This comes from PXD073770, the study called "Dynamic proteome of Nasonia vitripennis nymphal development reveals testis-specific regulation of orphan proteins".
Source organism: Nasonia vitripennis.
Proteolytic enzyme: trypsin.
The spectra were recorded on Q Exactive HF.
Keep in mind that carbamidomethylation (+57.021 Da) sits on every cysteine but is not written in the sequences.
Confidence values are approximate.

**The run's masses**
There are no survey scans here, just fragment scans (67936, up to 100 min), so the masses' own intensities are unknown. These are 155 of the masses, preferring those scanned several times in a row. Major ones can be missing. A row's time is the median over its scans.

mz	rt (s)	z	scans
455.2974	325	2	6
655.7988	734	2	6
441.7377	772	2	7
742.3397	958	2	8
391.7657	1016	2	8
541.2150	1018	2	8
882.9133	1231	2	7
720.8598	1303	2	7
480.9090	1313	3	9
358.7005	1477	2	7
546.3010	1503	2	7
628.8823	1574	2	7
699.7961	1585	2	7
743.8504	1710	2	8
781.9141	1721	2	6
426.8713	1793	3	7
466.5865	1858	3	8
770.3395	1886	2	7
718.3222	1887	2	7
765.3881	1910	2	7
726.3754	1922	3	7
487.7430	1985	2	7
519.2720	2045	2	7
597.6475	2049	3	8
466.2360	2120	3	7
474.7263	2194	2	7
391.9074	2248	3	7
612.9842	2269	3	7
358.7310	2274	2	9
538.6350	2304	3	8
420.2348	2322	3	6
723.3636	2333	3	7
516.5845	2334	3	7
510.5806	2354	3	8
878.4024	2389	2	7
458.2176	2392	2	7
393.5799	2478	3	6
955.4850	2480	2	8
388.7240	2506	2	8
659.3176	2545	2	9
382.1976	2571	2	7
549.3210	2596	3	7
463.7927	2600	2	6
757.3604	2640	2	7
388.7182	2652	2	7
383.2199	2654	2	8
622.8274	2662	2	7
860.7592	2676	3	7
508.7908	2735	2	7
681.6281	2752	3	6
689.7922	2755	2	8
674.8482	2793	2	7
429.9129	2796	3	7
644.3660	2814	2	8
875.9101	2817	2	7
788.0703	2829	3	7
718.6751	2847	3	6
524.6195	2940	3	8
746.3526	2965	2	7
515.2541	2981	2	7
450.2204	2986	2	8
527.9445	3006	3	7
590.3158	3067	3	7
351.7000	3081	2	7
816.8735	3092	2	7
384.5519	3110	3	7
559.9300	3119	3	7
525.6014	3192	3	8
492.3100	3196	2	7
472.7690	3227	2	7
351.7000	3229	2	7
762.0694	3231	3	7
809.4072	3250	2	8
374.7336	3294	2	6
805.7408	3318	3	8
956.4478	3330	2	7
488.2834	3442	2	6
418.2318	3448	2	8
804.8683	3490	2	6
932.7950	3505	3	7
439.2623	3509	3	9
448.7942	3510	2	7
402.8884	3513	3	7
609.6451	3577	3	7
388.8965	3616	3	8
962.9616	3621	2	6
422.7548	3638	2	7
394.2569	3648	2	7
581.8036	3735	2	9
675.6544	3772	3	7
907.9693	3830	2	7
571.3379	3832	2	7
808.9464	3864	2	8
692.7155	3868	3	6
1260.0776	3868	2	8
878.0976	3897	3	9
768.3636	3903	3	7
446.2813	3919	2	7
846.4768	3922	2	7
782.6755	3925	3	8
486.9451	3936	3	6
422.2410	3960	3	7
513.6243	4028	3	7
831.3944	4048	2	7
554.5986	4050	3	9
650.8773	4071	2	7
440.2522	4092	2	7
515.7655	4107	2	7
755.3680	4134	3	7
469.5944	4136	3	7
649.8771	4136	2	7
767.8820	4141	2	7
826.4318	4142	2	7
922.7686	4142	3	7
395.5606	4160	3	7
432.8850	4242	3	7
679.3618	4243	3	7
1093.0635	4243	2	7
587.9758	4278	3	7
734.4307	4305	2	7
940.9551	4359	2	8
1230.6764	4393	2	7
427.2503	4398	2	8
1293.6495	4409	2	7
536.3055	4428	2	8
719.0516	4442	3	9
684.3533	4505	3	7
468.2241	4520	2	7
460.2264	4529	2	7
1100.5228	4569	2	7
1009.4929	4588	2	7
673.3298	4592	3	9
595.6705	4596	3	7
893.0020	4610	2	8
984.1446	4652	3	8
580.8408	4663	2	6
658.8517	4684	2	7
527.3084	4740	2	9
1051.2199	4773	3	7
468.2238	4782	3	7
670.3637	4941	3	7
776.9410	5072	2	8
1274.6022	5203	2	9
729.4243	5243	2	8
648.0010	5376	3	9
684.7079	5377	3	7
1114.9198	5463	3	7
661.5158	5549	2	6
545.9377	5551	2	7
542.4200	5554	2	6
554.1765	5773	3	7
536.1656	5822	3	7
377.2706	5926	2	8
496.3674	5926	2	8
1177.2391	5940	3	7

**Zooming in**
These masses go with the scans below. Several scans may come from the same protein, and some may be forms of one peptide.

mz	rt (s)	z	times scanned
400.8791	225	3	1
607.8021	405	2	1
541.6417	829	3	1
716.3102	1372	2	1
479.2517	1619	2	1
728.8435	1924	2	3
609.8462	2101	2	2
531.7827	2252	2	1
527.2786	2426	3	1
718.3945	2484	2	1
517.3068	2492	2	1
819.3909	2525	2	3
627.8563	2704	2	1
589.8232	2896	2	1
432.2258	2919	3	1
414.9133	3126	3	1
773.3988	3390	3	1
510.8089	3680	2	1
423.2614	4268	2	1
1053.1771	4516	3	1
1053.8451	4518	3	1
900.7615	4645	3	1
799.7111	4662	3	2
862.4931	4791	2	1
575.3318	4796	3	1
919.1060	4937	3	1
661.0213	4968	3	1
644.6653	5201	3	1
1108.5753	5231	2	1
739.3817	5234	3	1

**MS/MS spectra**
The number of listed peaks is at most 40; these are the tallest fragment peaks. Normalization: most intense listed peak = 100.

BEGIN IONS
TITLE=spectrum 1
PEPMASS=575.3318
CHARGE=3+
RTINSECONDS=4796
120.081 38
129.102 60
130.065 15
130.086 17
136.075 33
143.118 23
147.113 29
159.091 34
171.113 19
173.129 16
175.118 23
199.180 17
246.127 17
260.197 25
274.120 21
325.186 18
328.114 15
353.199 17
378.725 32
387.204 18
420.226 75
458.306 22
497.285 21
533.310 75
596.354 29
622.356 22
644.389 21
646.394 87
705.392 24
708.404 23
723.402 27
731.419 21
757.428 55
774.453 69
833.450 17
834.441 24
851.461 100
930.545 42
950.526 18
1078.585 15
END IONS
Ion assignments: 147.113 is y(1) | 260.197 is y(2) | 420.226 is y(3) | 533.310 is y(4) | 646.394 is y(5) | 774.453 is y(6) | 930.545 is y(8) | 622.356 is b(6) | 723.402 is b(7) | 851.461 is b(9) | 950.526 is b(10) | 1078.585 is b(11) | 129.102 is y(1)-H2O | 130.086 is y(1)-NH3 | 757.428 is y(6)-NH3 | 705.392 is b(7)-H2O | 833.450 is b(9)-H2O | 834.441 is b(9)-NH3 | 246.127 is internal IC-CO | 274.120 is internal IC | 325.186 is internal PLN | 387.204 is internal LIC
Proposed peptide: VPTPLNTAGVQLICLK
Assignment confidence: almost certain, 98%
From: MHD domain-containing protein (100114041, A0A7M7QWJ2)
Likely also present: HFIVVPDDASWAVLR [z=3] - 175.118 is y(1) | 458.306 is y(4) | 497.285 is b(4) | 596.354 is b(5) | 644.389 is y(5) | 731.419 is y(6)

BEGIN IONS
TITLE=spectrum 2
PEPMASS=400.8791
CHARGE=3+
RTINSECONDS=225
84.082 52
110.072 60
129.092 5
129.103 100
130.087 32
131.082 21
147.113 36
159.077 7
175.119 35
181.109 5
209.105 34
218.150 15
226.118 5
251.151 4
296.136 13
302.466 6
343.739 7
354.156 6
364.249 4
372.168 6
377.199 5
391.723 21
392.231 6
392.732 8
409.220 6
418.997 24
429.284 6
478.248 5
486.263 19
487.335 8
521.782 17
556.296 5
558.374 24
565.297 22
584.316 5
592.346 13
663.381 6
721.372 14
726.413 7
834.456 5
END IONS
Ion assignments: 147.113 is y(1) | 218.150 is y(2) | 584.316 is y(5) | 721.372 is y(6) | 834.456 is y(7) | 486.263 is y(8)^2 | 521.782 is y(9)^2 | 565.297 is y(10)^2 | 377.199 is y(10)^3 | 159.077 is b(2) | 129.103 is y(1)-H2O | 130.087 is y(1)-NH3 | 409.220 is y(7)-NH3^2 | 556.296 is y(10)-H2O^2 | 131.082 is a(2) | 296.136 is internal SAH | 84.082 is K-NH3 immonium | 110.072 is H immonium
Proposed peptide: ASAHIHTQHAK
Assignment confidence: almost certain, 99%
From: Reticulocalbin-3 (100119859, A0A7M7G4Z8)

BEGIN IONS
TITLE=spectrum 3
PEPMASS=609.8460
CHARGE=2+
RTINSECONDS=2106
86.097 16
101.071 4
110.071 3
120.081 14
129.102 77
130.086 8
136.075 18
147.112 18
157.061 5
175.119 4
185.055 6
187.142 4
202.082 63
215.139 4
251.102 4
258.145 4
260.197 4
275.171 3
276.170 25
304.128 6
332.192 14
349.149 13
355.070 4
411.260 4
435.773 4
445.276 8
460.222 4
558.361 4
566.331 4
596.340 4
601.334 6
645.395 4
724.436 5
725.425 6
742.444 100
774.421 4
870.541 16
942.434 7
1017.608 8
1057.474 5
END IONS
Ion assignments: 147.112 is y(1) | 275.171 is y(2) | 332.192 is y(3) | 445.276 is y(4) | 558.361 is y(5) | 645.395 is y(6) | 742.444 is y(7) | 870.541 is y(8) | 435.773 is y(8)^2 | 1017.608 is y(9) | 566.331 is y(10)^2 | 202.082 is b(2) | 349.149 is b(3) | 774.421 is b(7) | 129.102 is y(1)-H2O | 130.086 is y(1)-NH3 | 258.145 is y(2)-NH3 | 724.436 is y(7)-H2O | 725.425 is y(7)-NH3 | 185.055 is b(2)-NH3 | 460.222 is b(4)-NH3 | 601.334 is parent-NH3^2 | 276.170 is internal FK | 411.260 is internal PSLL | 596.340 is internal PSLLGQ | 86.097 is L/I immonium | 101.071 is Q immonium | 120.081 is F immonium
Proposed peptide: SNFKPSLLGQK
Assignment confidence: almost certain, 99%
From: MHD domain-containing protein (100114041, A0A7M7QWJ2)

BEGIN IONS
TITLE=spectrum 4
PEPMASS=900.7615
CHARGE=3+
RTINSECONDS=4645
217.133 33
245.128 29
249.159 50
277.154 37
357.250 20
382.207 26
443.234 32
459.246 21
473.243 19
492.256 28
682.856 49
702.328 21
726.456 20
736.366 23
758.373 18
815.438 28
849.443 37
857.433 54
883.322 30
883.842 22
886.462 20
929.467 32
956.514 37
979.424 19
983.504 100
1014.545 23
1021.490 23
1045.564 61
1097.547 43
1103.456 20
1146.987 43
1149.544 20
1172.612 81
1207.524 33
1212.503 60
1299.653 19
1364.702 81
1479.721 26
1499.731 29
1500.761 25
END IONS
Ion assignments: -
Proposed peptide: no reliable match

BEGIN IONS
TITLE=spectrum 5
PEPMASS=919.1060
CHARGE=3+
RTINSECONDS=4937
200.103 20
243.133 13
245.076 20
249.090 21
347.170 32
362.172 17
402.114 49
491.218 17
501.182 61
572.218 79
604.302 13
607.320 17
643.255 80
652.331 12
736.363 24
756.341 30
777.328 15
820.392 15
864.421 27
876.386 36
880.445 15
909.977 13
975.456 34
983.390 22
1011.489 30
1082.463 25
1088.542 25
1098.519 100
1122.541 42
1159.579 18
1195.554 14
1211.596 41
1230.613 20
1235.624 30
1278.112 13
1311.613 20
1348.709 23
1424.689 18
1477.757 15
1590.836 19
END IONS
Ion assignments: 607.320 is y(5) | 736.363 is y(6) | 864.421 is y(7) | 1011.489 is y(8) | 1098.519 is y(9) | 1211.596 is y(10) | 1278.112 is y(21)^2 | 200.103 is b(2) | 347.170 is b(3) | 820.392 is b(14)-NH3^2 | 362.172 is internal FVD
Proposed peptide: QAFVDYDKDKDAFISFQEFLGDR with an M+1 precursor
Assignment confidence: highly likely, 90%
From: Reticulocalbin-3 (100119859, A0A7M7G4Z8)

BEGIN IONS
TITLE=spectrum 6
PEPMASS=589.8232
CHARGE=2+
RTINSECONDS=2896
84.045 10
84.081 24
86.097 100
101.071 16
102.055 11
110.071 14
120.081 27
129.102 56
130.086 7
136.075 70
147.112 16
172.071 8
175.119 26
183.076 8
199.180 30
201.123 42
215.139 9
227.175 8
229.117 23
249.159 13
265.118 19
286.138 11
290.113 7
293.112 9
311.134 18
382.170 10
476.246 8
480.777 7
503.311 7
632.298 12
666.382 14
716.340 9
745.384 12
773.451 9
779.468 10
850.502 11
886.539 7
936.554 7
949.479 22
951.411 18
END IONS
Ion assignments: 147.112 is y(1) | 666.382 is y(6) | 779.468 is y(7) | 850.502 is y(8) | 129.102 is y(1)-H2O | 130.086 is y(1)-NH3 | 480.777 is y(9)-H2O^2 | 183.076 is b(2)-H2O | 311.134 is b(3)-H2O | 382.170 is b(4)-H2O | 102.055 is a(1) | 476.246 is internal QALY | 84.045 is E-H2O immonium | 84.081 is K-NH3 immonium | 86.097 is L/I immonium | 101.071 is Q immonium | 136.075 is Y immonium
Proposed peptide: EAQALYTAALK
Assignment confidence: almost certain, 99%
From: Signal recognition particle subunit SRP72 (A0A7M7G6T7)
Likely also present: VEGFIVDQDR [z=2] - 175.119 is y(1) | 229.117 is b(2) | 286.138 is b(3) | 632.298 is y(5) | 745.384 is y(6) | 949.479 is y(8)

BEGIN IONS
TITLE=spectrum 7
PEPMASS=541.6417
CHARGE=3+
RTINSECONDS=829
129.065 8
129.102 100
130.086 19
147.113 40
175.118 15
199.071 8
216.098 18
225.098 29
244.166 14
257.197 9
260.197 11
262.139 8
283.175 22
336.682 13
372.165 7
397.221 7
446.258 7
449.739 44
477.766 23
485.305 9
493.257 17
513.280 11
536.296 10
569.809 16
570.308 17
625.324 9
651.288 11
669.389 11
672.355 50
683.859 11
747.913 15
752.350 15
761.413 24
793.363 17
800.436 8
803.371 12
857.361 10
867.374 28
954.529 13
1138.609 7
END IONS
Ion assignments: 147.113 is y(1) | 262.139 is y(2) | 446.258 is y(4) | 672.355 is y(6) | 336.682 is y(6)^2 | 954.529 is y(9) | 477.766 is y(9)^2 | 1138.609 is y(11) | 569.809 is y(11)^2 | 683.859 is y(13)^2 | 747.913 is y(14)^2 | 257.197 is b(2) | 129.102 is b(2)^2 | 485.305 is b(4) | 669.389 is b(6) | 130.086 is y(1)-NH3 | 625.324 is y(12)-H2O^2 | 283.175 is internal PGK | 570.308 is y(11)^2 13C
Proposed peptide: KKVEPSPGKPEALDK
Assignment confidence: almost certain, 99%
From: Signal recognition particle subunit SRP72 (A0A7M7G6T7)

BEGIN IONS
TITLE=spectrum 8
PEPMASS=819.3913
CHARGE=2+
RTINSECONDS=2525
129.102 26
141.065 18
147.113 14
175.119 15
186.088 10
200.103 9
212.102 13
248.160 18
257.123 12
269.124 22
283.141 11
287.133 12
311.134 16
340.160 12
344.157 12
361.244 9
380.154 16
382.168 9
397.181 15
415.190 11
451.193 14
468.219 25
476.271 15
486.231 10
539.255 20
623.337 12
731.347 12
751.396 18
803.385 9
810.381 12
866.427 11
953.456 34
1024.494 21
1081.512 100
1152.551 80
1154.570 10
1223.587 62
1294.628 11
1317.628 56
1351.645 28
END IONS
Ion assignments: 147.113 is y(1) | 248.160 is y(2) | 361.244 is y(3) | 476.271 is y(4) | 623.337 is y(5) | 751.396 is y(6) | 866.427 is y(7) | 953.456 is y(8) | 1024.494 is y(9) | 1081.512 is y(10) | 1152.551 is y(11) | 1223.587 is y(12) | 1294.628 is y(13) | 1351.645 is y(14) | 287.133 is b(3) | 344.157 is b(4) | 415.190 is b(5) | 486.231 is b(6) | 129.102 is y(1)-H2O | 731.347 is y(15)-H2O^2 | 141.065 is b(2)-H2O | 269.124 is b(3)-H2O | 397.181 is b(5)-H2O | 468.219 is b(6)-H2O | 539.255 is b(7)-H2O | 810.381 is parent-H2O^2 | 186.088 is internal QG | 200.103 is internal GAA | 257.123 is internal QGA
Proposed peptide: GTQGAAAGASDQFDITK
Assignment confidence: almost certain, 99%
From: Signal recognition particle subunit SRP72 (A0A7M7G6T7)

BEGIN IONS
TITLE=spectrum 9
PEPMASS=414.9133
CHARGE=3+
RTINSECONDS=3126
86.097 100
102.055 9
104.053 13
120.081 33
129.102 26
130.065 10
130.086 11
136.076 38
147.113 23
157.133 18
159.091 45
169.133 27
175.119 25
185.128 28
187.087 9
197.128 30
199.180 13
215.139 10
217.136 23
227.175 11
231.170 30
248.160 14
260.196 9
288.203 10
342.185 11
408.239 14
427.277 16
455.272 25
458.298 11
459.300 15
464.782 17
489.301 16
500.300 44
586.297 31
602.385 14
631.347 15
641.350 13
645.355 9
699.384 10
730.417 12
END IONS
Ion assignments: 147.113 is y(1) | 248.160 is y(2) | 489.301 is y(5) | 602.385 is y(6) | 342.185 is b(3) | 455.272 is b(4) | 641.350 is b(5) | 129.102 is y(1)-H2O | 130.086 is y(1)-NH3 | 427.277 is a(4) | 86.097 is L/I immonium | 159.091 is W immonium
Proposed peptide: RANIWLAAVTK
Assignment confidence: highly likely, 90%
From: MHD domain-containing protein (100114041, A0A7M7QWJ2)

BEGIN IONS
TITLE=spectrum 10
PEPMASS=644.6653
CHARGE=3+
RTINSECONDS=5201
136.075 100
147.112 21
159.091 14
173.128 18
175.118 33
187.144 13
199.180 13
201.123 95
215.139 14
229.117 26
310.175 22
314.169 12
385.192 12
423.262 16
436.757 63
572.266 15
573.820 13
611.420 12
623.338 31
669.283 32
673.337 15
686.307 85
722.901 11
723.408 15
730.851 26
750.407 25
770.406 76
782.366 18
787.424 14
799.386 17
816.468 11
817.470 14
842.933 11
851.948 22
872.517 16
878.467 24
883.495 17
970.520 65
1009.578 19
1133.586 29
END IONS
Ion assignments: 147.112 is y(1) | 310.175 is y(2) | 423.262 is y(3) | 623.338 is y(5) | 770.406 is y(6) | 883.495 is y(7) | 970.520 is y(8) | 1133.586 is y(9) | 572.266 is b(5) | 686.307 is b(6) | 799.386 is b(7) | 669.283 is b(6)-NH3 | 782.366 is b(7)-NH3 | 173.128 is internal SL-CO | 201.123 is internal SL | 314.169 is internal AEL | 136.075 is Y immonium
Proposed peptide: [Acetyl]-ASKENNLYSLFAELYK
Assignment confidence: almost certain, 99%
From: Signal recognition particle subunit SRP72 (A0A7M7G6T7)

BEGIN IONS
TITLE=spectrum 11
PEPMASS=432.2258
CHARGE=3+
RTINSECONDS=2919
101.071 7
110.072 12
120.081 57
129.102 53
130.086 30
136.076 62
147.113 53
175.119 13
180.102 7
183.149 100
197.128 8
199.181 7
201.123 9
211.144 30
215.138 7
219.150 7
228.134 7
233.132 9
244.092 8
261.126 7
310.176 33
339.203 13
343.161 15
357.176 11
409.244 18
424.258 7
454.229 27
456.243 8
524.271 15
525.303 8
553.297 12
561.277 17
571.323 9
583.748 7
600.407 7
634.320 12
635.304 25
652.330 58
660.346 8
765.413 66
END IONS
Ion assignments: 147.113 is y(1) | 561.277 is y(4) | 660.346 is y(5) | 261.126 is b(2) | 129.102 is y(1)-H2O | 130.086 is y(1)-NH3 | 197.128 is b(2)-CH4SO | 424.258 is b(5)-CH4SO | 571.323 is b(6)-CH4SO | 233.132 is a(2) | 228.134 is internal IGG | 110.072 is H immonium | 120.081 is F immonium | 136.076 is Y immonium
Proposed peptide: M[Oxidation]IGGLFVYNHK
Assignment confidence: highly likely, 90%
From: MHD domain-containing protein (100114041, A0A7M7QWJ2)

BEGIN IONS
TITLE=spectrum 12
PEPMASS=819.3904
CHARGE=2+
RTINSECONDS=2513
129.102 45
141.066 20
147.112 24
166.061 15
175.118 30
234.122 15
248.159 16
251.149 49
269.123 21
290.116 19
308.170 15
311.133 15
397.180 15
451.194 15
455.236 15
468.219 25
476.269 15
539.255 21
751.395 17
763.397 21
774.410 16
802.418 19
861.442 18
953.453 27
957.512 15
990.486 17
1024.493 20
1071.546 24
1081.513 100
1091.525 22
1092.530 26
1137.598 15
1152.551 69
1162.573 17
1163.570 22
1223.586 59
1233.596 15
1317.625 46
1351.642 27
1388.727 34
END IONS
The same precursor as scan 8 and at about the same time. The peaks in common include scan 8's y(4), y(6), y(8), y(9), y(10), y(11), y(12) and y(14).
Ion assignments: 147.112 is y(1) | 248.159 is y(2) | 476.269 is y(4) | 751.395 is y(6) | 953.453 is y(8) | 1024.493 is y(9) | 1081.513 is y(10) | 1152.551 is y(11) | 1223.586 is y(12) | 1351.642 is y(14) | 129.102 is y(1)-H2O | 141.066 is b(2)-H2O | 269.123 is b(3)-H2O | 397.180 is b(5)-H2O | 468.219 is b(6)-H2O | 539.255 is b(7)-H2O
Proposed peptide: GTQGAAAGASDQFDITK
Assignment confidence: almost certain, 99%
From: Signal recognition particle subunit SRP72 (A0A7M7G6T7)
Likely also present: LHGFINGGNVNNAALK [z=2] - 251.149 is b(2) | 308.170 is b(3) | 455.236 is b(4) | 957.512 is y(10) | 1071.546 is y(11) | 1388.727 is y(14)

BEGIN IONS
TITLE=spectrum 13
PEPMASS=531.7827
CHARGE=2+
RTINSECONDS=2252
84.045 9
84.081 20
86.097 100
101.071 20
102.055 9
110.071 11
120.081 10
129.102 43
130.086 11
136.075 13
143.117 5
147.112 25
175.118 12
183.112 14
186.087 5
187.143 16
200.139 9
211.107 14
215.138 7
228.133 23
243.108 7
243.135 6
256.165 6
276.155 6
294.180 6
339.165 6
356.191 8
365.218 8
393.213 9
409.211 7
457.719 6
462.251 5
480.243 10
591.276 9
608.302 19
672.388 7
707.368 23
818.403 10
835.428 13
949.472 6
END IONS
Ion assignments: 147.112 is y(1) | 294.180 is y(2) | 365.218 is y(3) | 480.243 is y(4) | 608.302 is y(5) | 707.368 is y(6) | 835.428 is y(7) | 949.472 is y(8) | 228.133 is b(2) | 356.191 is b(3) | 129.102 is y(1)-H2O | 130.086 is y(1)-NH3 | 591.276 is y(5)-NH3 | 818.403 is y(7)-NH3 | 409.211 is y(7)-H2O^2 | 211.107 is b(2)-NH3 | 339.165 is b(3)-NH3 | 200.139 is a(2) | 243.108 is internal NQ | 84.045 is Q-NH3 immonium | 84.081 is K-NH3 immonium | 86.097 is L/I immonium | 101.071 is Q immonium | 120.081 is F immonium
Proposed peptide: LNQVQDAFK
Assignment confidence: almost certain, 99%
From: Signal recognition particle subunit SRP72 (A0A7M7G6T7)

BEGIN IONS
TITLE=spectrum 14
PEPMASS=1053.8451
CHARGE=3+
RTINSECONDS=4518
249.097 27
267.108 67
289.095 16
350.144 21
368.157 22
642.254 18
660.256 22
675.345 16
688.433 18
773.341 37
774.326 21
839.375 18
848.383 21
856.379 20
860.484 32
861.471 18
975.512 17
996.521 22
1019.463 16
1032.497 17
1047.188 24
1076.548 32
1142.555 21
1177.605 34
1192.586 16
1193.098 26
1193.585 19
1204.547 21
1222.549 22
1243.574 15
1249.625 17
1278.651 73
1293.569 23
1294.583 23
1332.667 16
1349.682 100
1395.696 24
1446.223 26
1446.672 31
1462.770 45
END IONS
Ion assignments: 688.433 is y(6) | 860.484 is y(8) | 975.512 is y(9) | 1076.548 is y(10) | 1177.605 is y(11) | 1278.651 is y(12) | 1349.682 is y(13) | 675.345 is y(13)^2 | 1462.770 is y(14) | 1192.586 is y(22)^2 | 267.108 is b(2) | 368.157 is b(3) | 660.256 is b(5) | 773.341 is b(6) | 1222.549 is b(10) | 1293.569 is b(11) | 1332.667 is y(13)-NH3 | 249.097 is b(2)-H2O | 350.144 is b(3)-H2O | 642.254 is b(5)-H2O | 856.379 is b(7)-H2O | 839.375 is b(14)-NH3^2 | 289.095 is internal CQ | 1193.098 is y(22)^2 13C | 1294.583 is b(11) 13C
Proposed peptide: EHTYELTYNAACQLIATTTDGDKSNLVK with an M+3 precursor
Assignment confidence: about even, 60%
Alternative assignments: EHTYELTYNAACQ[Deamidated]LIATTTDGDKSNLVK with an M+2 precursor, less likely, 35%; EHTYELTYN[Deamidated]AACQLIATTTDGDKSNLVK with an M+2 precursor, less likely, 5%
Either deamidation, or the instrument picked a heavier isotope.
From: Signal recognition particle subunit SRP72 (A0A7M7G6T7)

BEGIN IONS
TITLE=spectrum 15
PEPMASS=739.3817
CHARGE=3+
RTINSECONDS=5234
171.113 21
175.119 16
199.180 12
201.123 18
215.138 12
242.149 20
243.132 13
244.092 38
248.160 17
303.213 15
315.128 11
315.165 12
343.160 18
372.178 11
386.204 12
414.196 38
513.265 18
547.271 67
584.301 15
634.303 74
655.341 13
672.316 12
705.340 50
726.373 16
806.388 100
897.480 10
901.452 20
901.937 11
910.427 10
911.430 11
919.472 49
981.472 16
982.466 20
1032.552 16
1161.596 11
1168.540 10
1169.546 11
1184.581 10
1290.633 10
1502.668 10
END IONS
Ion assignments: 248.160 is y(2) | 547.271 is y(5) | 634.303 is y(6) | 705.340 is y(7) | 806.388 is y(8) | 919.472 is y(9) | 1032.552 is y(10) | 1161.596 is y(11) | 1290.633 is y(12) | 244.092 is b(3) | 343.160 is b(4) | 414.196 is b(5) | 513.265 is b(6) | 584.301 is b(7) | 655.341 is b(8) | 726.373 is b(9) | 1184.581 is b(13) | 901.452 is y(9)-H2O | 315.165 is a(4) | 386.204 is a(5) | 171.113 is internal VA | 201.123 is internal SL | 215.138 is internal LT | 242.149 is internal AVA | 243.132 is internal LE | 372.178 is internal LEE
Proposed peptide: GGEVAVAAASLEELLTASPSDTK
Assignment confidence: almost certain, 99%
From: Signal recognition particle subunit SRP72 (A0A7M7G6T7)

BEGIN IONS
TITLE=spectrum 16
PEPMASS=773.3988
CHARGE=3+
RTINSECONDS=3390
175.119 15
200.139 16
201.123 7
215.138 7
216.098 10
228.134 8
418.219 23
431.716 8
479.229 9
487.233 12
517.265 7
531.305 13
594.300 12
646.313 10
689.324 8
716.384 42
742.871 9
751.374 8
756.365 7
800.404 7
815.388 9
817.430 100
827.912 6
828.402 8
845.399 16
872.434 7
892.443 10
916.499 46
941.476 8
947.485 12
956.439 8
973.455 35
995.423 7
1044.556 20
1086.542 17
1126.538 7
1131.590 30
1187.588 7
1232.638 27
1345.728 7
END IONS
Ion assignments: 175.119 is y(1) | 418.219 is y(3) | 531.305 is y(4) | 716.384 is y(6) | 817.430 is y(7) | 916.499 is y(8) | 1044.556 is y(9) | 1131.590 is y(10) | 1232.638 is y(11) | 1345.728 is y(12) | 517.265 is b(5) | 845.399 is b(8) | 973.455 is b(9) | 487.233 is b(9)^2 | 1086.542 is b(10) | 1187.588 is b(11) | 594.300 is b(11)^2 | 751.374 is b(14)^2 | 800.404 is y(7)-NH3 | 956.439 is b(9)-NH3 | 742.871 is b(14)-NH3^2 | 200.139 is internal QV-CO | 201.123 is internal VT | 215.138 is internal IT | 216.098 is internal SQ | 228.134 is internal QV
Proposed peptide: SATKEEQAQITSQVTGQIGWR
Assignment confidence: almost certain, 99%
From: MHD domain-containing protein (100114041, A0A7M7QWJ2)

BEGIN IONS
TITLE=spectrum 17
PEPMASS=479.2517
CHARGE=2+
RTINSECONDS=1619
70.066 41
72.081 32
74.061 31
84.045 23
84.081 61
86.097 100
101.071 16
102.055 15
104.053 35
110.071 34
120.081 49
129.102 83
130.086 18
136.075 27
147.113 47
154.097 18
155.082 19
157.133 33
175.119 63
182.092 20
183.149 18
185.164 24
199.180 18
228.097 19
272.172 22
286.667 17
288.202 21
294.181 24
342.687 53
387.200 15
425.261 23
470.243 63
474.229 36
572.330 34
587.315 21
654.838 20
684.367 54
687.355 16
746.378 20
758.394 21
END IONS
Ion assignments: 175.119 is y(1) | 288.202 is y(2) | 425.261 is y(3) | 572.330 is y(4) | 286.667 is y(4)^2 | 687.355 is y(5) | 758.394 is y(6) | 182.092 is b(2)-H2O | 101.071 is a(1) | 470.243 is parent-H2O^2 | 84.045 is Q-NH3 immonium | 86.097 is L/I immonium | 110.071 is H immonium | 120.081 is F immonium
Proposed peptide: QAADFHLR
Assignment confidence: highly likely, 90%
From: Signal recognition particle subunit SRP72 (A0A7M7G6T7)
Likely also present: DGTPLSPDR [z=2] - 387.200 is y(3) | 474.229 is y(4) | 587.315 is y(5) | 684.367 is y(6)

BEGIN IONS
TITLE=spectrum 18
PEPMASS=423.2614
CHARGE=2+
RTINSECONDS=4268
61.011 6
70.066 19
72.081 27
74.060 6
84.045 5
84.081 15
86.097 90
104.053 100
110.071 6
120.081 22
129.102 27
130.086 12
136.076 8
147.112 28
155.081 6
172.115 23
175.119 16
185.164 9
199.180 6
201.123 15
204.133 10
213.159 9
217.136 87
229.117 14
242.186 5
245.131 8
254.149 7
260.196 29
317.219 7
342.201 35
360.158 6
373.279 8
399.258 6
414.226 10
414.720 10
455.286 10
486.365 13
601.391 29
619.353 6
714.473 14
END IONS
Ion assignments: 147.112 is y(1) | 260.196 is y(2) | 373.279 is y(3) | 486.365 is y(4) | 601.391 is y(5) | 714.473 is y(6) | 245.131 is b(2) | 360.158 is b(3) | 129.102 is y(1)-H2O | 130.086 is y(1)-NH3 | 242.186 is y(2)-H2O | 217.136 is a(2) | 201.123 is internal LD-CO | 229.117 is internal LD | 342.201 is internal LDL | 455.286 is internal LDLI | 84.081 is K-NH3 immonium | 86.097 is L/I immonium | 104.053 is M immonium
Proposed peptide: MLDLILK
Assignment confidence: more likely than not, 80%
Alternative assignments: MLDILLK, less likely, 5%; MIDILLK, less likely, 5%
These differ only by I and L, which have the same mass.
From: Reticulocalbin-3 (100119859, A0A7M7G4Z8)

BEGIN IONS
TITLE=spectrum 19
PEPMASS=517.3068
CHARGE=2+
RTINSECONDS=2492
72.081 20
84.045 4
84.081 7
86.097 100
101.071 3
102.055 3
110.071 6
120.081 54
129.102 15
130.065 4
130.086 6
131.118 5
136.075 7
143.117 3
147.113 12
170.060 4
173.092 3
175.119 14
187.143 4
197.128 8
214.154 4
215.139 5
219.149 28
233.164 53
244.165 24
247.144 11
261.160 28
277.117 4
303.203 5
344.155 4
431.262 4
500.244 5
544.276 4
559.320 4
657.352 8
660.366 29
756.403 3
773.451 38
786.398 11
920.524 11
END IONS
Ion assignments: 147.113 is y(1) | 303.203 is y(3) | 431.262 is y(4) | 559.320 is y(5) | 660.366 is y(6) | 773.451 is y(7) | 920.524 is y(8) | 261.160 is b(2) | 129.102 is y(1)-H2O | 130.086 is y(1)-NH3 | 233.164 is a(2) | 187.143 is internal IT-CO | 197.128 is internal IT-H2O | 215.139 is internal IT | 72.081 is V immonium | 84.045 is Q-NH3 immonium | 84.081 is K-NH3 immonium | 86.097 is L/I immonium | 101.071 is Q immonium | 120.081 is F immonium
Proposed peptide: IFITQQGVK
Assignment confidence: almost certain, 99%
From: MHD domain-containing protein (100114041, A0A7M7QWJ2)

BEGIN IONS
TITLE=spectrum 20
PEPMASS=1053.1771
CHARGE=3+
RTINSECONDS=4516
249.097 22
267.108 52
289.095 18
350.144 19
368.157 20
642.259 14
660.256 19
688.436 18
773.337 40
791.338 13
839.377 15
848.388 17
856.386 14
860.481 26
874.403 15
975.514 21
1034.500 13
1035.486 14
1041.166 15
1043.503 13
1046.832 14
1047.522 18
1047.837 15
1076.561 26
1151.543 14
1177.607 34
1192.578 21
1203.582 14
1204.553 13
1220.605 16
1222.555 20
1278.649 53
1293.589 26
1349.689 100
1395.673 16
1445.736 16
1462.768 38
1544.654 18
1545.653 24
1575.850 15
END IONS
Ion assignments: 688.436 is y(6) | 860.481 is y(8) | 975.514 is y(9) | 1076.561 is y(10) | 1177.607 is y(11) | 1278.649 is y(12) | 1349.689 is y(13) | 1462.768 is y(14) | 1575.850 is y(15) | 1192.578 is y(22)^2 | 1445.736 is y(26)^2 | 267.108 is b(2) | 368.157 is b(3) | 660.256 is b(5) | 773.337 is b(6) | 874.403 is b(7) | 1222.555 is b(10) | 1293.589 is b(11) | 791.338 is b(13)^2 | 249.097 is b(2)-H2O | 350.144 is b(3)-H2O | 642.259 is b(5)-H2O | 856.386 is b(7)-H2O | 839.377 is b(14)-NH3^2 | 1046.832 is parent-H2O^3 | 289.095 is internal CQ
Proposed peptide: EHTYELTYNAACQLIATTTDGDKSNLVK with an M+1 precursor
Assignment confidence: almost certain, 99%
From: Signal recognition particle subunit SRP72 (A0A7M7G6T7)

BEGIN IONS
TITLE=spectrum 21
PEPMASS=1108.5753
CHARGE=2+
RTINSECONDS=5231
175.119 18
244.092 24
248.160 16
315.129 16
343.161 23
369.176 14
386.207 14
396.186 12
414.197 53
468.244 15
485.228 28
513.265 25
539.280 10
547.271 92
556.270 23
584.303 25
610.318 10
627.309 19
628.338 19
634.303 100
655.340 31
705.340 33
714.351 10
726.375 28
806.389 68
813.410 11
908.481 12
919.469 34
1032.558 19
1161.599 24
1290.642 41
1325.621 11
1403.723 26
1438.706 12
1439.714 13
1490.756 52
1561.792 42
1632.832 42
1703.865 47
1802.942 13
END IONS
Same neutral mass as scan 15, in a different charge state and at about the same time. Recurring here: scan 15's y(5), y(6), y(7), y(8), y(9), y(10), y(11) and y(12).
Ion assignments: 248.160 is y(2) | 547.271 is y(5) | 634.303 is y(6) | 705.340 is y(7) | 806.389 is y(8) | 919.469 is y(9) | 1032.558 is y(10) | 1161.599 is y(11) | 1290.642 is y(12) | 1403.723 is y(13) | 1490.756 is y(14) | 1561.792 is y(15) | 1632.832 is y(16) | 1703.865 is y(17) | 1802.942 is y(18) | 244.092 is b(3) | 343.161 is b(4) | 414.197 is b(5) | 513.265 is b(6) | 584.303 is b(7) | 655.340 is b(8) | 726.375 is b(9) | 813.410 is b(10) | 396.186 is b(5)-H2O | 908.481 is b(11)-H2O
Proposed peptide: GGEVAVAAASLEELLTASPSDTK
Assignment confidence: highly likely, 90%
From: Signal recognition particle subunit SRP72 (A0A7M7G6T7)

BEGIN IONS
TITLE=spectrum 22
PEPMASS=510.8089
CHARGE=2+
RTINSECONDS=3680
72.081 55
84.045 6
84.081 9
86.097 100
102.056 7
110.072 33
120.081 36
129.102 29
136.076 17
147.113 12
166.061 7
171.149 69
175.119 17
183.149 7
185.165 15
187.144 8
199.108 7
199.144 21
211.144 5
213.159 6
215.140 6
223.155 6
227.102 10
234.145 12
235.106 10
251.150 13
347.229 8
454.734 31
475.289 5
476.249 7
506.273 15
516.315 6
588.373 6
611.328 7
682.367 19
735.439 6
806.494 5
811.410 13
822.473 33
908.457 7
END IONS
Ion assignments: 147.113 is y(1) | 234.145 is y(2) | 347.229 is y(3) | 475.289 is y(4) | 588.373 is y(5) | 735.439 is y(6) | 822.473 is y(7) | 199.144 is b(2) | 129.102 is y(1)-H2O | 171.149 is a(2) | 235.106 is internal SF | 476.249 is internal SFIQ | 72.081 is V immonium | 84.045 is Q-NH3 immonium | 84.081 is K-NH3 immonium | 86.097 is L/I immonium | 120.081 is F immonium
Proposed peptide: VVSFIQLSK
Assignment confidence: almost certain, 99%
From: Signal recognition particle subunit SRP72 (A0A7M7G6T7)
Likely also present: IPEAAFFAR [z=2] - 175.119 is y(1) | 211.144 is b(2) | 611.328 is y(5) | 682.367 is y(6) | 811.410 is y(7) | 908.457 is y(8)

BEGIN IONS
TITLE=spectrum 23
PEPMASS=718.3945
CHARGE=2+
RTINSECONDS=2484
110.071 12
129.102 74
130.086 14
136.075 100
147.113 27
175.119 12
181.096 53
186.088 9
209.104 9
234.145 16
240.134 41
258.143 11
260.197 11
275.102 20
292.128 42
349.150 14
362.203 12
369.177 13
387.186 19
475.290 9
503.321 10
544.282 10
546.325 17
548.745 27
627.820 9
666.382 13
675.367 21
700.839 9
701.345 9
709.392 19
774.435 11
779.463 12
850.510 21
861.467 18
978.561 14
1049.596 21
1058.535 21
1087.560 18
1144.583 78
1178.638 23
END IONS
Relative to scan 6, the neutral mass is about 257.14 Da heavier. The peaks in common include scan 6's y(1), y(6), y(7) and y(8).
Ion assignments: 147.113 is y(1) | 260.197 is y(2) | 503.321 is y(5) | 666.382 is y(6) | 779.463 is y(7) | 850.510 is y(8) | 978.561 is y(9) | 1049.596 is y(10) | 1178.638 is y(11) | 258.143 is b(2) | 387.186 is b(3) | 129.102 is y(1)-H2O | 130.086 is y(1)-NH3 | 240.134 is b(2)-H2O | 369.177 is b(3)-H2O | 709.392 is parent-H2O^2 | 136.075 is Y immonium
Proposed peptide: EKEAQALYTAALK
Assignment confidence: almost certain, 99%
From: Signal recognition particle subunit SRP72 (A0A7M7G6T7)
Likely also present: YQGPESVEALQSK [z=2] - 234.145 is y(2) | 292.128 is b(2) | 349.150 is b(3) | 362.203 is y(3) | 475.290 is y(4) | 546.325 is y(5) | 675.367 is y(6) | 774.435 is y(7) | 861.467 is y(8) | 1087.560 is y(10) | 1144.583 is y(11)

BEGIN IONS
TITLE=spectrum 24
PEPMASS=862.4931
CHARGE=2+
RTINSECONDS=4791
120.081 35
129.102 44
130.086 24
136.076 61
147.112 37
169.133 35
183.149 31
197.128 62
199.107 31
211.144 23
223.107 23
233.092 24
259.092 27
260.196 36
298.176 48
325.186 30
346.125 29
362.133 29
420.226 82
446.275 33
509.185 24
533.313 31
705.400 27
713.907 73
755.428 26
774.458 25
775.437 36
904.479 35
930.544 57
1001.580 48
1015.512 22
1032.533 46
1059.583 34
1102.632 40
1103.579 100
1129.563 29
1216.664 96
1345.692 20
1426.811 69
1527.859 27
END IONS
The same neutral mass as scan 1, in a different charge state and at about the same time. Shared peaks include scan 1's y(1), y(2), y(3), y(4), y(6) and y(8).
Ion assignments: 147.112 is y(1) | 260.196 is y(2) | 420.226 is y(3) | 533.313 is y(4) | 774.458 is y(6) | 930.544 is y(8) | 1001.580 is y(9) | 1102.632 is y(10) | 1216.664 is y(11) | 1426.811 is y(13) | 713.907 is y(13)^2 | 1527.859 is y(14) | 197.128 is b(2) | 298.176 is b(3) | 129.102 is y(1)-H2O | 130.086 is y(1)-NH3 | 755.428 is y(14)-H2O^2 | 169.133 is a(2) | 183.149 is internal PL-CO | 199.107 is internal PT | 211.144 is internal PL | 325.186 is internal PLN
Proposed peptide: VPTPLNTAGVQLICLK
Assignment confidence: almost certain, 99%
From: MHD domain-containing protein (100114041, A0A7M7QWJ2)
Likely also present: YSEELAQESLEWIK [z=2] - 446.275 is y(3) | 509.185 is b(4) | 775.437 is y(6) | 904.479 is y(7) | 1032.533 is y(8) | 1103.579 is y(9) | 1345.692 is y(11)

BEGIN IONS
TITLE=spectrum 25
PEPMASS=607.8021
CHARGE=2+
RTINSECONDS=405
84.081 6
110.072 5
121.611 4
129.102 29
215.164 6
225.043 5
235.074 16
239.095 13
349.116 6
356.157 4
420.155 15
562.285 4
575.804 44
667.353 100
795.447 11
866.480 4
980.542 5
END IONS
Ion assignments: 667.353 is y(6) | 795.447 is y(7) | 866.480 is y(8) | 980.542 is y(9) | 235.074 is b(2) | 349.116 is b(3) | 420.155 is b(4) | 356.157 is b(4)-CH4SO | 575.804 is parent-CH4SO^2 | 84.081 is K-NH3 immonium
Proposed peptide: M[Oxidation]SNAKPSPNPR
Assignment confidence: highly likely, 90%
From: Signal recognition particle subunit SRP72 (A0A7M7G6T7)

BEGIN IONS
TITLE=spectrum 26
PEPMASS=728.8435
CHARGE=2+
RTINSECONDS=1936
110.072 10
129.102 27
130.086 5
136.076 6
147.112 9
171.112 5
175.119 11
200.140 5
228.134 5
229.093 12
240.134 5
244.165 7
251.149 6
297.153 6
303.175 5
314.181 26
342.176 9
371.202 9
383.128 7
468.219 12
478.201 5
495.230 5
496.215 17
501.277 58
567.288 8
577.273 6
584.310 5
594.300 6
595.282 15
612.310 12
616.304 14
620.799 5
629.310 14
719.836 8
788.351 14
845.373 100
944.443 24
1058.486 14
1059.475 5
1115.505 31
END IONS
Ion assignments: 175.119 is y(1) | 303.175 is y(3) | 501.277 is y(5) | 616.304 is y(6) | 788.351 is y(8) | 845.373 is y(9) | 944.443 is y(10) | 1058.486 is y(11) | 1115.505 is y(12) | 229.093 is b(4) | 342.176 is b(5) | 612.310 is b(8) | 495.230 is b(7)-H2O | 496.215 is b(7)-NH3 | 594.300 is b(8)-H2O | 595.282 is b(8)-NH3 | 314.181 is a(5) | 584.310 is a(8) | 719.836 is parent-H2O^2 | 171.112 is internal GL | 228.134 is internal GGL
Proposed peptide: GGGGLGNVGGDDPTGAR
Assignment confidence: almost certain, 99%
From: MHD domain-containing protein (100114041, A0A7M7QWJ2)

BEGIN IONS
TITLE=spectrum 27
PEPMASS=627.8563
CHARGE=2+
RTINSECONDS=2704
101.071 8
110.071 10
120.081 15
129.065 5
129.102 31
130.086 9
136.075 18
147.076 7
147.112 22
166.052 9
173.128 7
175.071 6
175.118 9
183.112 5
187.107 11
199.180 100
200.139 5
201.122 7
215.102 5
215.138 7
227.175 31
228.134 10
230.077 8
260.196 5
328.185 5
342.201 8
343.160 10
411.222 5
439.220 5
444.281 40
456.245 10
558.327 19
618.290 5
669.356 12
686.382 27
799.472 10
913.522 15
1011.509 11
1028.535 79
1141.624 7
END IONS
Ion assignments: 147.112 is y(1) | 260.196 is y(2) | 444.281 is y(4) | 558.327 is y(5) | 686.382 is y(6) | 799.472 is y(7) | 1028.535 is y(9) | 1141.624 is y(10) | 227.175 is b(2) | 342.201 is b(3) | 456.245 is b(4) | 129.102 is y(1)-H2O | 130.086 is y(1)-NH3 | 669.356 is y(6)-NH3 | 1011.509 is y(9)-NH3 | 439.220 is b(4)-NH3 | 199.180 is a(2) | 173.128 is internal SL-CO | 183.112 is internal SL-H2O | 200.139 is internal NI-CO | 201.122 is internal SL | 228.134 is internal NI | 230.077 is internal DN | 343.160 is internal IDN | 101.071 is Q immonium
Proposed peptide: IIDNIQNPSLK
Assignment confidence: almost certain, 99%
From: Signal recognition particle subunit SRP72 (A0A7M7G6T7)

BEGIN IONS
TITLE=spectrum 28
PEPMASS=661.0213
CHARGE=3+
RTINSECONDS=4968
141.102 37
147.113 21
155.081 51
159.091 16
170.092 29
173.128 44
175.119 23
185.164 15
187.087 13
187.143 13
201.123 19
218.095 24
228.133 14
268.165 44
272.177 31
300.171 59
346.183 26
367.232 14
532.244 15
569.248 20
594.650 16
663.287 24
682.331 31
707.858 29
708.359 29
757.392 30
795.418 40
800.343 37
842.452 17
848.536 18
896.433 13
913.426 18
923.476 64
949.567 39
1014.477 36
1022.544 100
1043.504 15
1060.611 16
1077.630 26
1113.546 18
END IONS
Ion assignments: 175.119 is y(1) | 346.183 is y(3) | 532.244 is y(5) | 663.287 is y(6) | 800.343 is y(7) | 913.426 is y(8) | 1014.477 is y(9) | 1113.546 is y(10) | 707.858 is y(13)^2 | 757.392 is y(14)^2 | 842.452 is y(16)^2 | 201.123 is b(2) | 949.567 is b(10)-H2O | 173.128 is a(2) | 268.165 is internal LPG | 367.232 is internal PGIV | 708.359 is y(13)^2 13C
Proposed peptide: SLPGIVSTLVTLHMADGNR
Assignment confidence: almost certain, 99%
From: Signal recognition particle subunit SRP72 (A0A7M7G6T7)

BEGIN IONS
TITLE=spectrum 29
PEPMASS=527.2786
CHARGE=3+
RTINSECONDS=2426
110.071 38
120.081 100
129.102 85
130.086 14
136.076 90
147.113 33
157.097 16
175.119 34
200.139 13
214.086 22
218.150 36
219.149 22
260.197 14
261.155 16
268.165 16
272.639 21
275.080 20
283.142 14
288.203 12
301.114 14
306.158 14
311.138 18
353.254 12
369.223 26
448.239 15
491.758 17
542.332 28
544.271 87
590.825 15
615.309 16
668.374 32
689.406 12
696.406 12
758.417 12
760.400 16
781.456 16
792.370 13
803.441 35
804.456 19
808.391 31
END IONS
Ion assignments: 175.119 is y(1) | 288.203 is y(2) | 758.417 is y(6) | 448.239 is y(7)^2 | 491.758 is y(8)^2 | 590.825 is y(10)^2 | 301.114 is b(3) | 110.071 is H immonium
Proposed peptide: DGQVVVSHDQNLLR
Assignment confidence: highly likely, 90%
From: GP-PDE domain-containing protein (A0A7M7M6I7)

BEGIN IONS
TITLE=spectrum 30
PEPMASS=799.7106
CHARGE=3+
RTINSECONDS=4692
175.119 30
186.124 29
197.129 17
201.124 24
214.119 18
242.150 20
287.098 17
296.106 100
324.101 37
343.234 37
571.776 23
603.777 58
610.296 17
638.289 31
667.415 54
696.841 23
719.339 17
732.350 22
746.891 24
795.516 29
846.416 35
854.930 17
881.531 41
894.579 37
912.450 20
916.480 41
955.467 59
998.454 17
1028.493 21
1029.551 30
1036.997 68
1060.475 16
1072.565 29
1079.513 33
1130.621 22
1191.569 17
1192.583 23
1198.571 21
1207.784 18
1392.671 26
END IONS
Ion assignments: 175.119 is y(1) | 603.777 is y(10)^2 | 1191.569 is b(10) | 571.776 is y(10)-CH4SO^2 | 1060.475 is b(9)-H2O
Proposed peptide: FETEHSISFIPPDGEFELM[Oxidation]R
Assignment confidence: less likely, 30%
From: MHD domain-containing protein (100114041, A0A7M7QWJ2), if the peptide is right

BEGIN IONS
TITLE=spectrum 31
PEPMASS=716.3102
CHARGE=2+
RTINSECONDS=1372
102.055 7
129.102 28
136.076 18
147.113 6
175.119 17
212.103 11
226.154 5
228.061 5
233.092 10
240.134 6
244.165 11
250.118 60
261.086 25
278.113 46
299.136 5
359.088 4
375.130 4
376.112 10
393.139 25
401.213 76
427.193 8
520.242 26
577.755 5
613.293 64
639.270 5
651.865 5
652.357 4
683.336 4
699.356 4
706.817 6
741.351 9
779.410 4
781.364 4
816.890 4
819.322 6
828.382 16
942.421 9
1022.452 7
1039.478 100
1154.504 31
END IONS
Ion assignments: 175.119 is y(1) | 401.213 is y(3) | 613.293 is y(5) | 741.351 is y(6) | 828.382 is y(7) | 942.421 is y(8) | 1039.478 is y(9) | 520.242 is y(9)^2 | 1154.504 is y(10) | 577.755 is y(10)^2 | 278.113 is b(2) | 393.139 is b(3) | 819.322 is b(7) | 1022.452 is y(9)-NH3 | 261.086 is b(2)-NH3 | 375.130 is b(3)-H2O | 376.112 is b(3)-NH3 | 250.118 is a(2) | 212.103 is internal PN | 299.136 is internal PNS | 427.193 is internal PNSQ | 639.270 is internal PNSQPD | 102.055 is E immonium | 136.076 is Y immonium
Proposed peptide: NYDPNSQPDPER
Assignment confidence: almost certain, 99%
From: Signal recognition particle subunit SRP72 (A0A7M7G6T7)

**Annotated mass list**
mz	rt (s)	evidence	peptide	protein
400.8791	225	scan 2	ASAHIHTQHAK	Reticulocalbin-3 (A0A7M7G4Z8)
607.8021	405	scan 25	M[Oxidation]SNAKPSPNPR	Signal recognition particle subunit SRP72 (A0A7M7G6T7)
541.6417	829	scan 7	KKVEPSPGKPEALDK	Signal recognition particle subunit SRP72 (A0A7M7G6T7)
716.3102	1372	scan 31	NYDPNSQPDPER	Signal recognition particle subunit SRP72 (A0A7M7G6T7)
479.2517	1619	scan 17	QAADFHLR	Signal recognition particle subunit SRP72 (A0A7M7G6T7)
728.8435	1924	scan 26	GGGGLGNVGGDDPTGAR	MHD domain-containing protein (A0A7M7QWJ2)
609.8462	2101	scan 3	SNFKPSLLGQK	MHD domain-containing protein (A0A7M7QWJ2)
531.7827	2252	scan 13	LNQVQDAFK	Signal recognition particle subunit SRP72 (A0A7M7G6T7)
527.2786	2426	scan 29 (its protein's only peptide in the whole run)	DGQVVVSHDQNLLR	GP-PDE domain-containing protein (A0A7M7M6I7) (rests on one peptide)
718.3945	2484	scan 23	EKEAQALYTAALK	Signal recognition particle subunit SRP72 (A0A7M7G6T7)
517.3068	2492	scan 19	IFITQQGVK	MHD domain-containing protein (A0A7M7QWJ2)
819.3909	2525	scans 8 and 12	GTQGAAAGASDQFDITK	Signal recognition particle subunit SRP72 (A0A7M7G6T7)
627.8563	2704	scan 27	IIDNIQNPSLK	Signal recognition particle subunit SRP72 (A0A7M7G6T7)
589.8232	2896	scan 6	EAQALYTAALK	Signal recognition particle subunit SRP72 (A0A7M7G6T7)
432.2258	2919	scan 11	M[Oxidation]IGGLFVYNHK	MHD domain-containing protein (A0A7M7QWJ2)
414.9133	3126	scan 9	RANIWLAAVTK	MHD domain-containing protein (A0A7M7QWJ2)
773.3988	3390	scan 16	SATKEEQAQITSQVTGQIGWR	MHD domain-containing protein (A0A7M7QWJ2)
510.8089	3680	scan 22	VVSFIQLSK	Signal recognition particle subunit SRP72 (A0A7M7G6T7)
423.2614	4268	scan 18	MLDLILK (I or L uncertain)	Reticulocalbin-3 (A0A7M7G4Z8)
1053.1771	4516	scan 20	EHTYELTYNAACQLIATTTDGDKSNLVK with an M+1 precursor	Signal recognition particle subunit SRP72 (A0A7M7G6T7)
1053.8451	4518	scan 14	EHTYELTYNAACQLIATTTDGDKSNLVK with an M+3 precursor (uncertain)	Signal recognition particle subunit SRP72 (A0A7M7G6T7)
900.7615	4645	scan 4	unknown	-
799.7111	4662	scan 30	FETEHSISFIPPDGEFELM[Oxidation]R (only a guess)	MHD domain-containing protein (A0A7M7QWJ2), if the peptide is right
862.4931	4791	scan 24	VPTPLNTAGVQLICLK	MHD domain-containing protein (A0A7M7QWJ2)
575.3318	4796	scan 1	VPTPLNTAGVQLICLK	MHD domain-containing protein (A0A7M7QWJ2)
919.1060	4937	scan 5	QAFVDYDKDKDAFISFQEFLGDR with an M+1 precursor	Reticulocalbin-3 (A0A7M7G4Z8)
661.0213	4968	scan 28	SLPGIVSTLVTLHMADGNR	Signal recognition particle subunit SRP72 (A0A7M7G6T7)
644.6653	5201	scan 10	[Acetyl]-ASKENNLYSLFAELYK	Signal recognition particle subunit SRP72 (A0A7M7G6T7)
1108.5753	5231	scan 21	GGEVAVAAASLEELLTASPSDTK	Signal recognition particle subunit SRP72 (A0A7M7G6T7)
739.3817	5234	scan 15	GGEVAVAAASLEELLTASPSDTK	Signal recognition particle subunit SRP72 (A0A7M7G6T7)

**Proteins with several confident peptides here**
- Scans 1, 3, 9, 11, 16, 19, 24 and 26: 7 peptides of MHD domain-containing protein (100114041, A0A7M7QWJ2). These scans cover residues 1-11, 60-70, 131-160, 227-243, 317-327 and 332-347 of its 443 residues. Scan 30 may belong here too.
- Scans 2, 5 and 18: 3 peptides of Reticulocalbin-3 (100119859, A0A7M7G4Z8). These scans cover residues 27-37 and 204-233 of its 331 residues.
- Scans 6, 7, 8, 10, 12, 13, 14, 15, 17, 20, 21, 22, 23, 25, 27, 28 and 31: 14 peptides of Signal recognition particle subunit SRP72 (A0A7M7G6T7). These scans cover residues 2-17, 49-57, 86-105, 167-194, 241-253, 403-421, 451-481, 534-548, 562-573 and 598-625 of its 653 residues.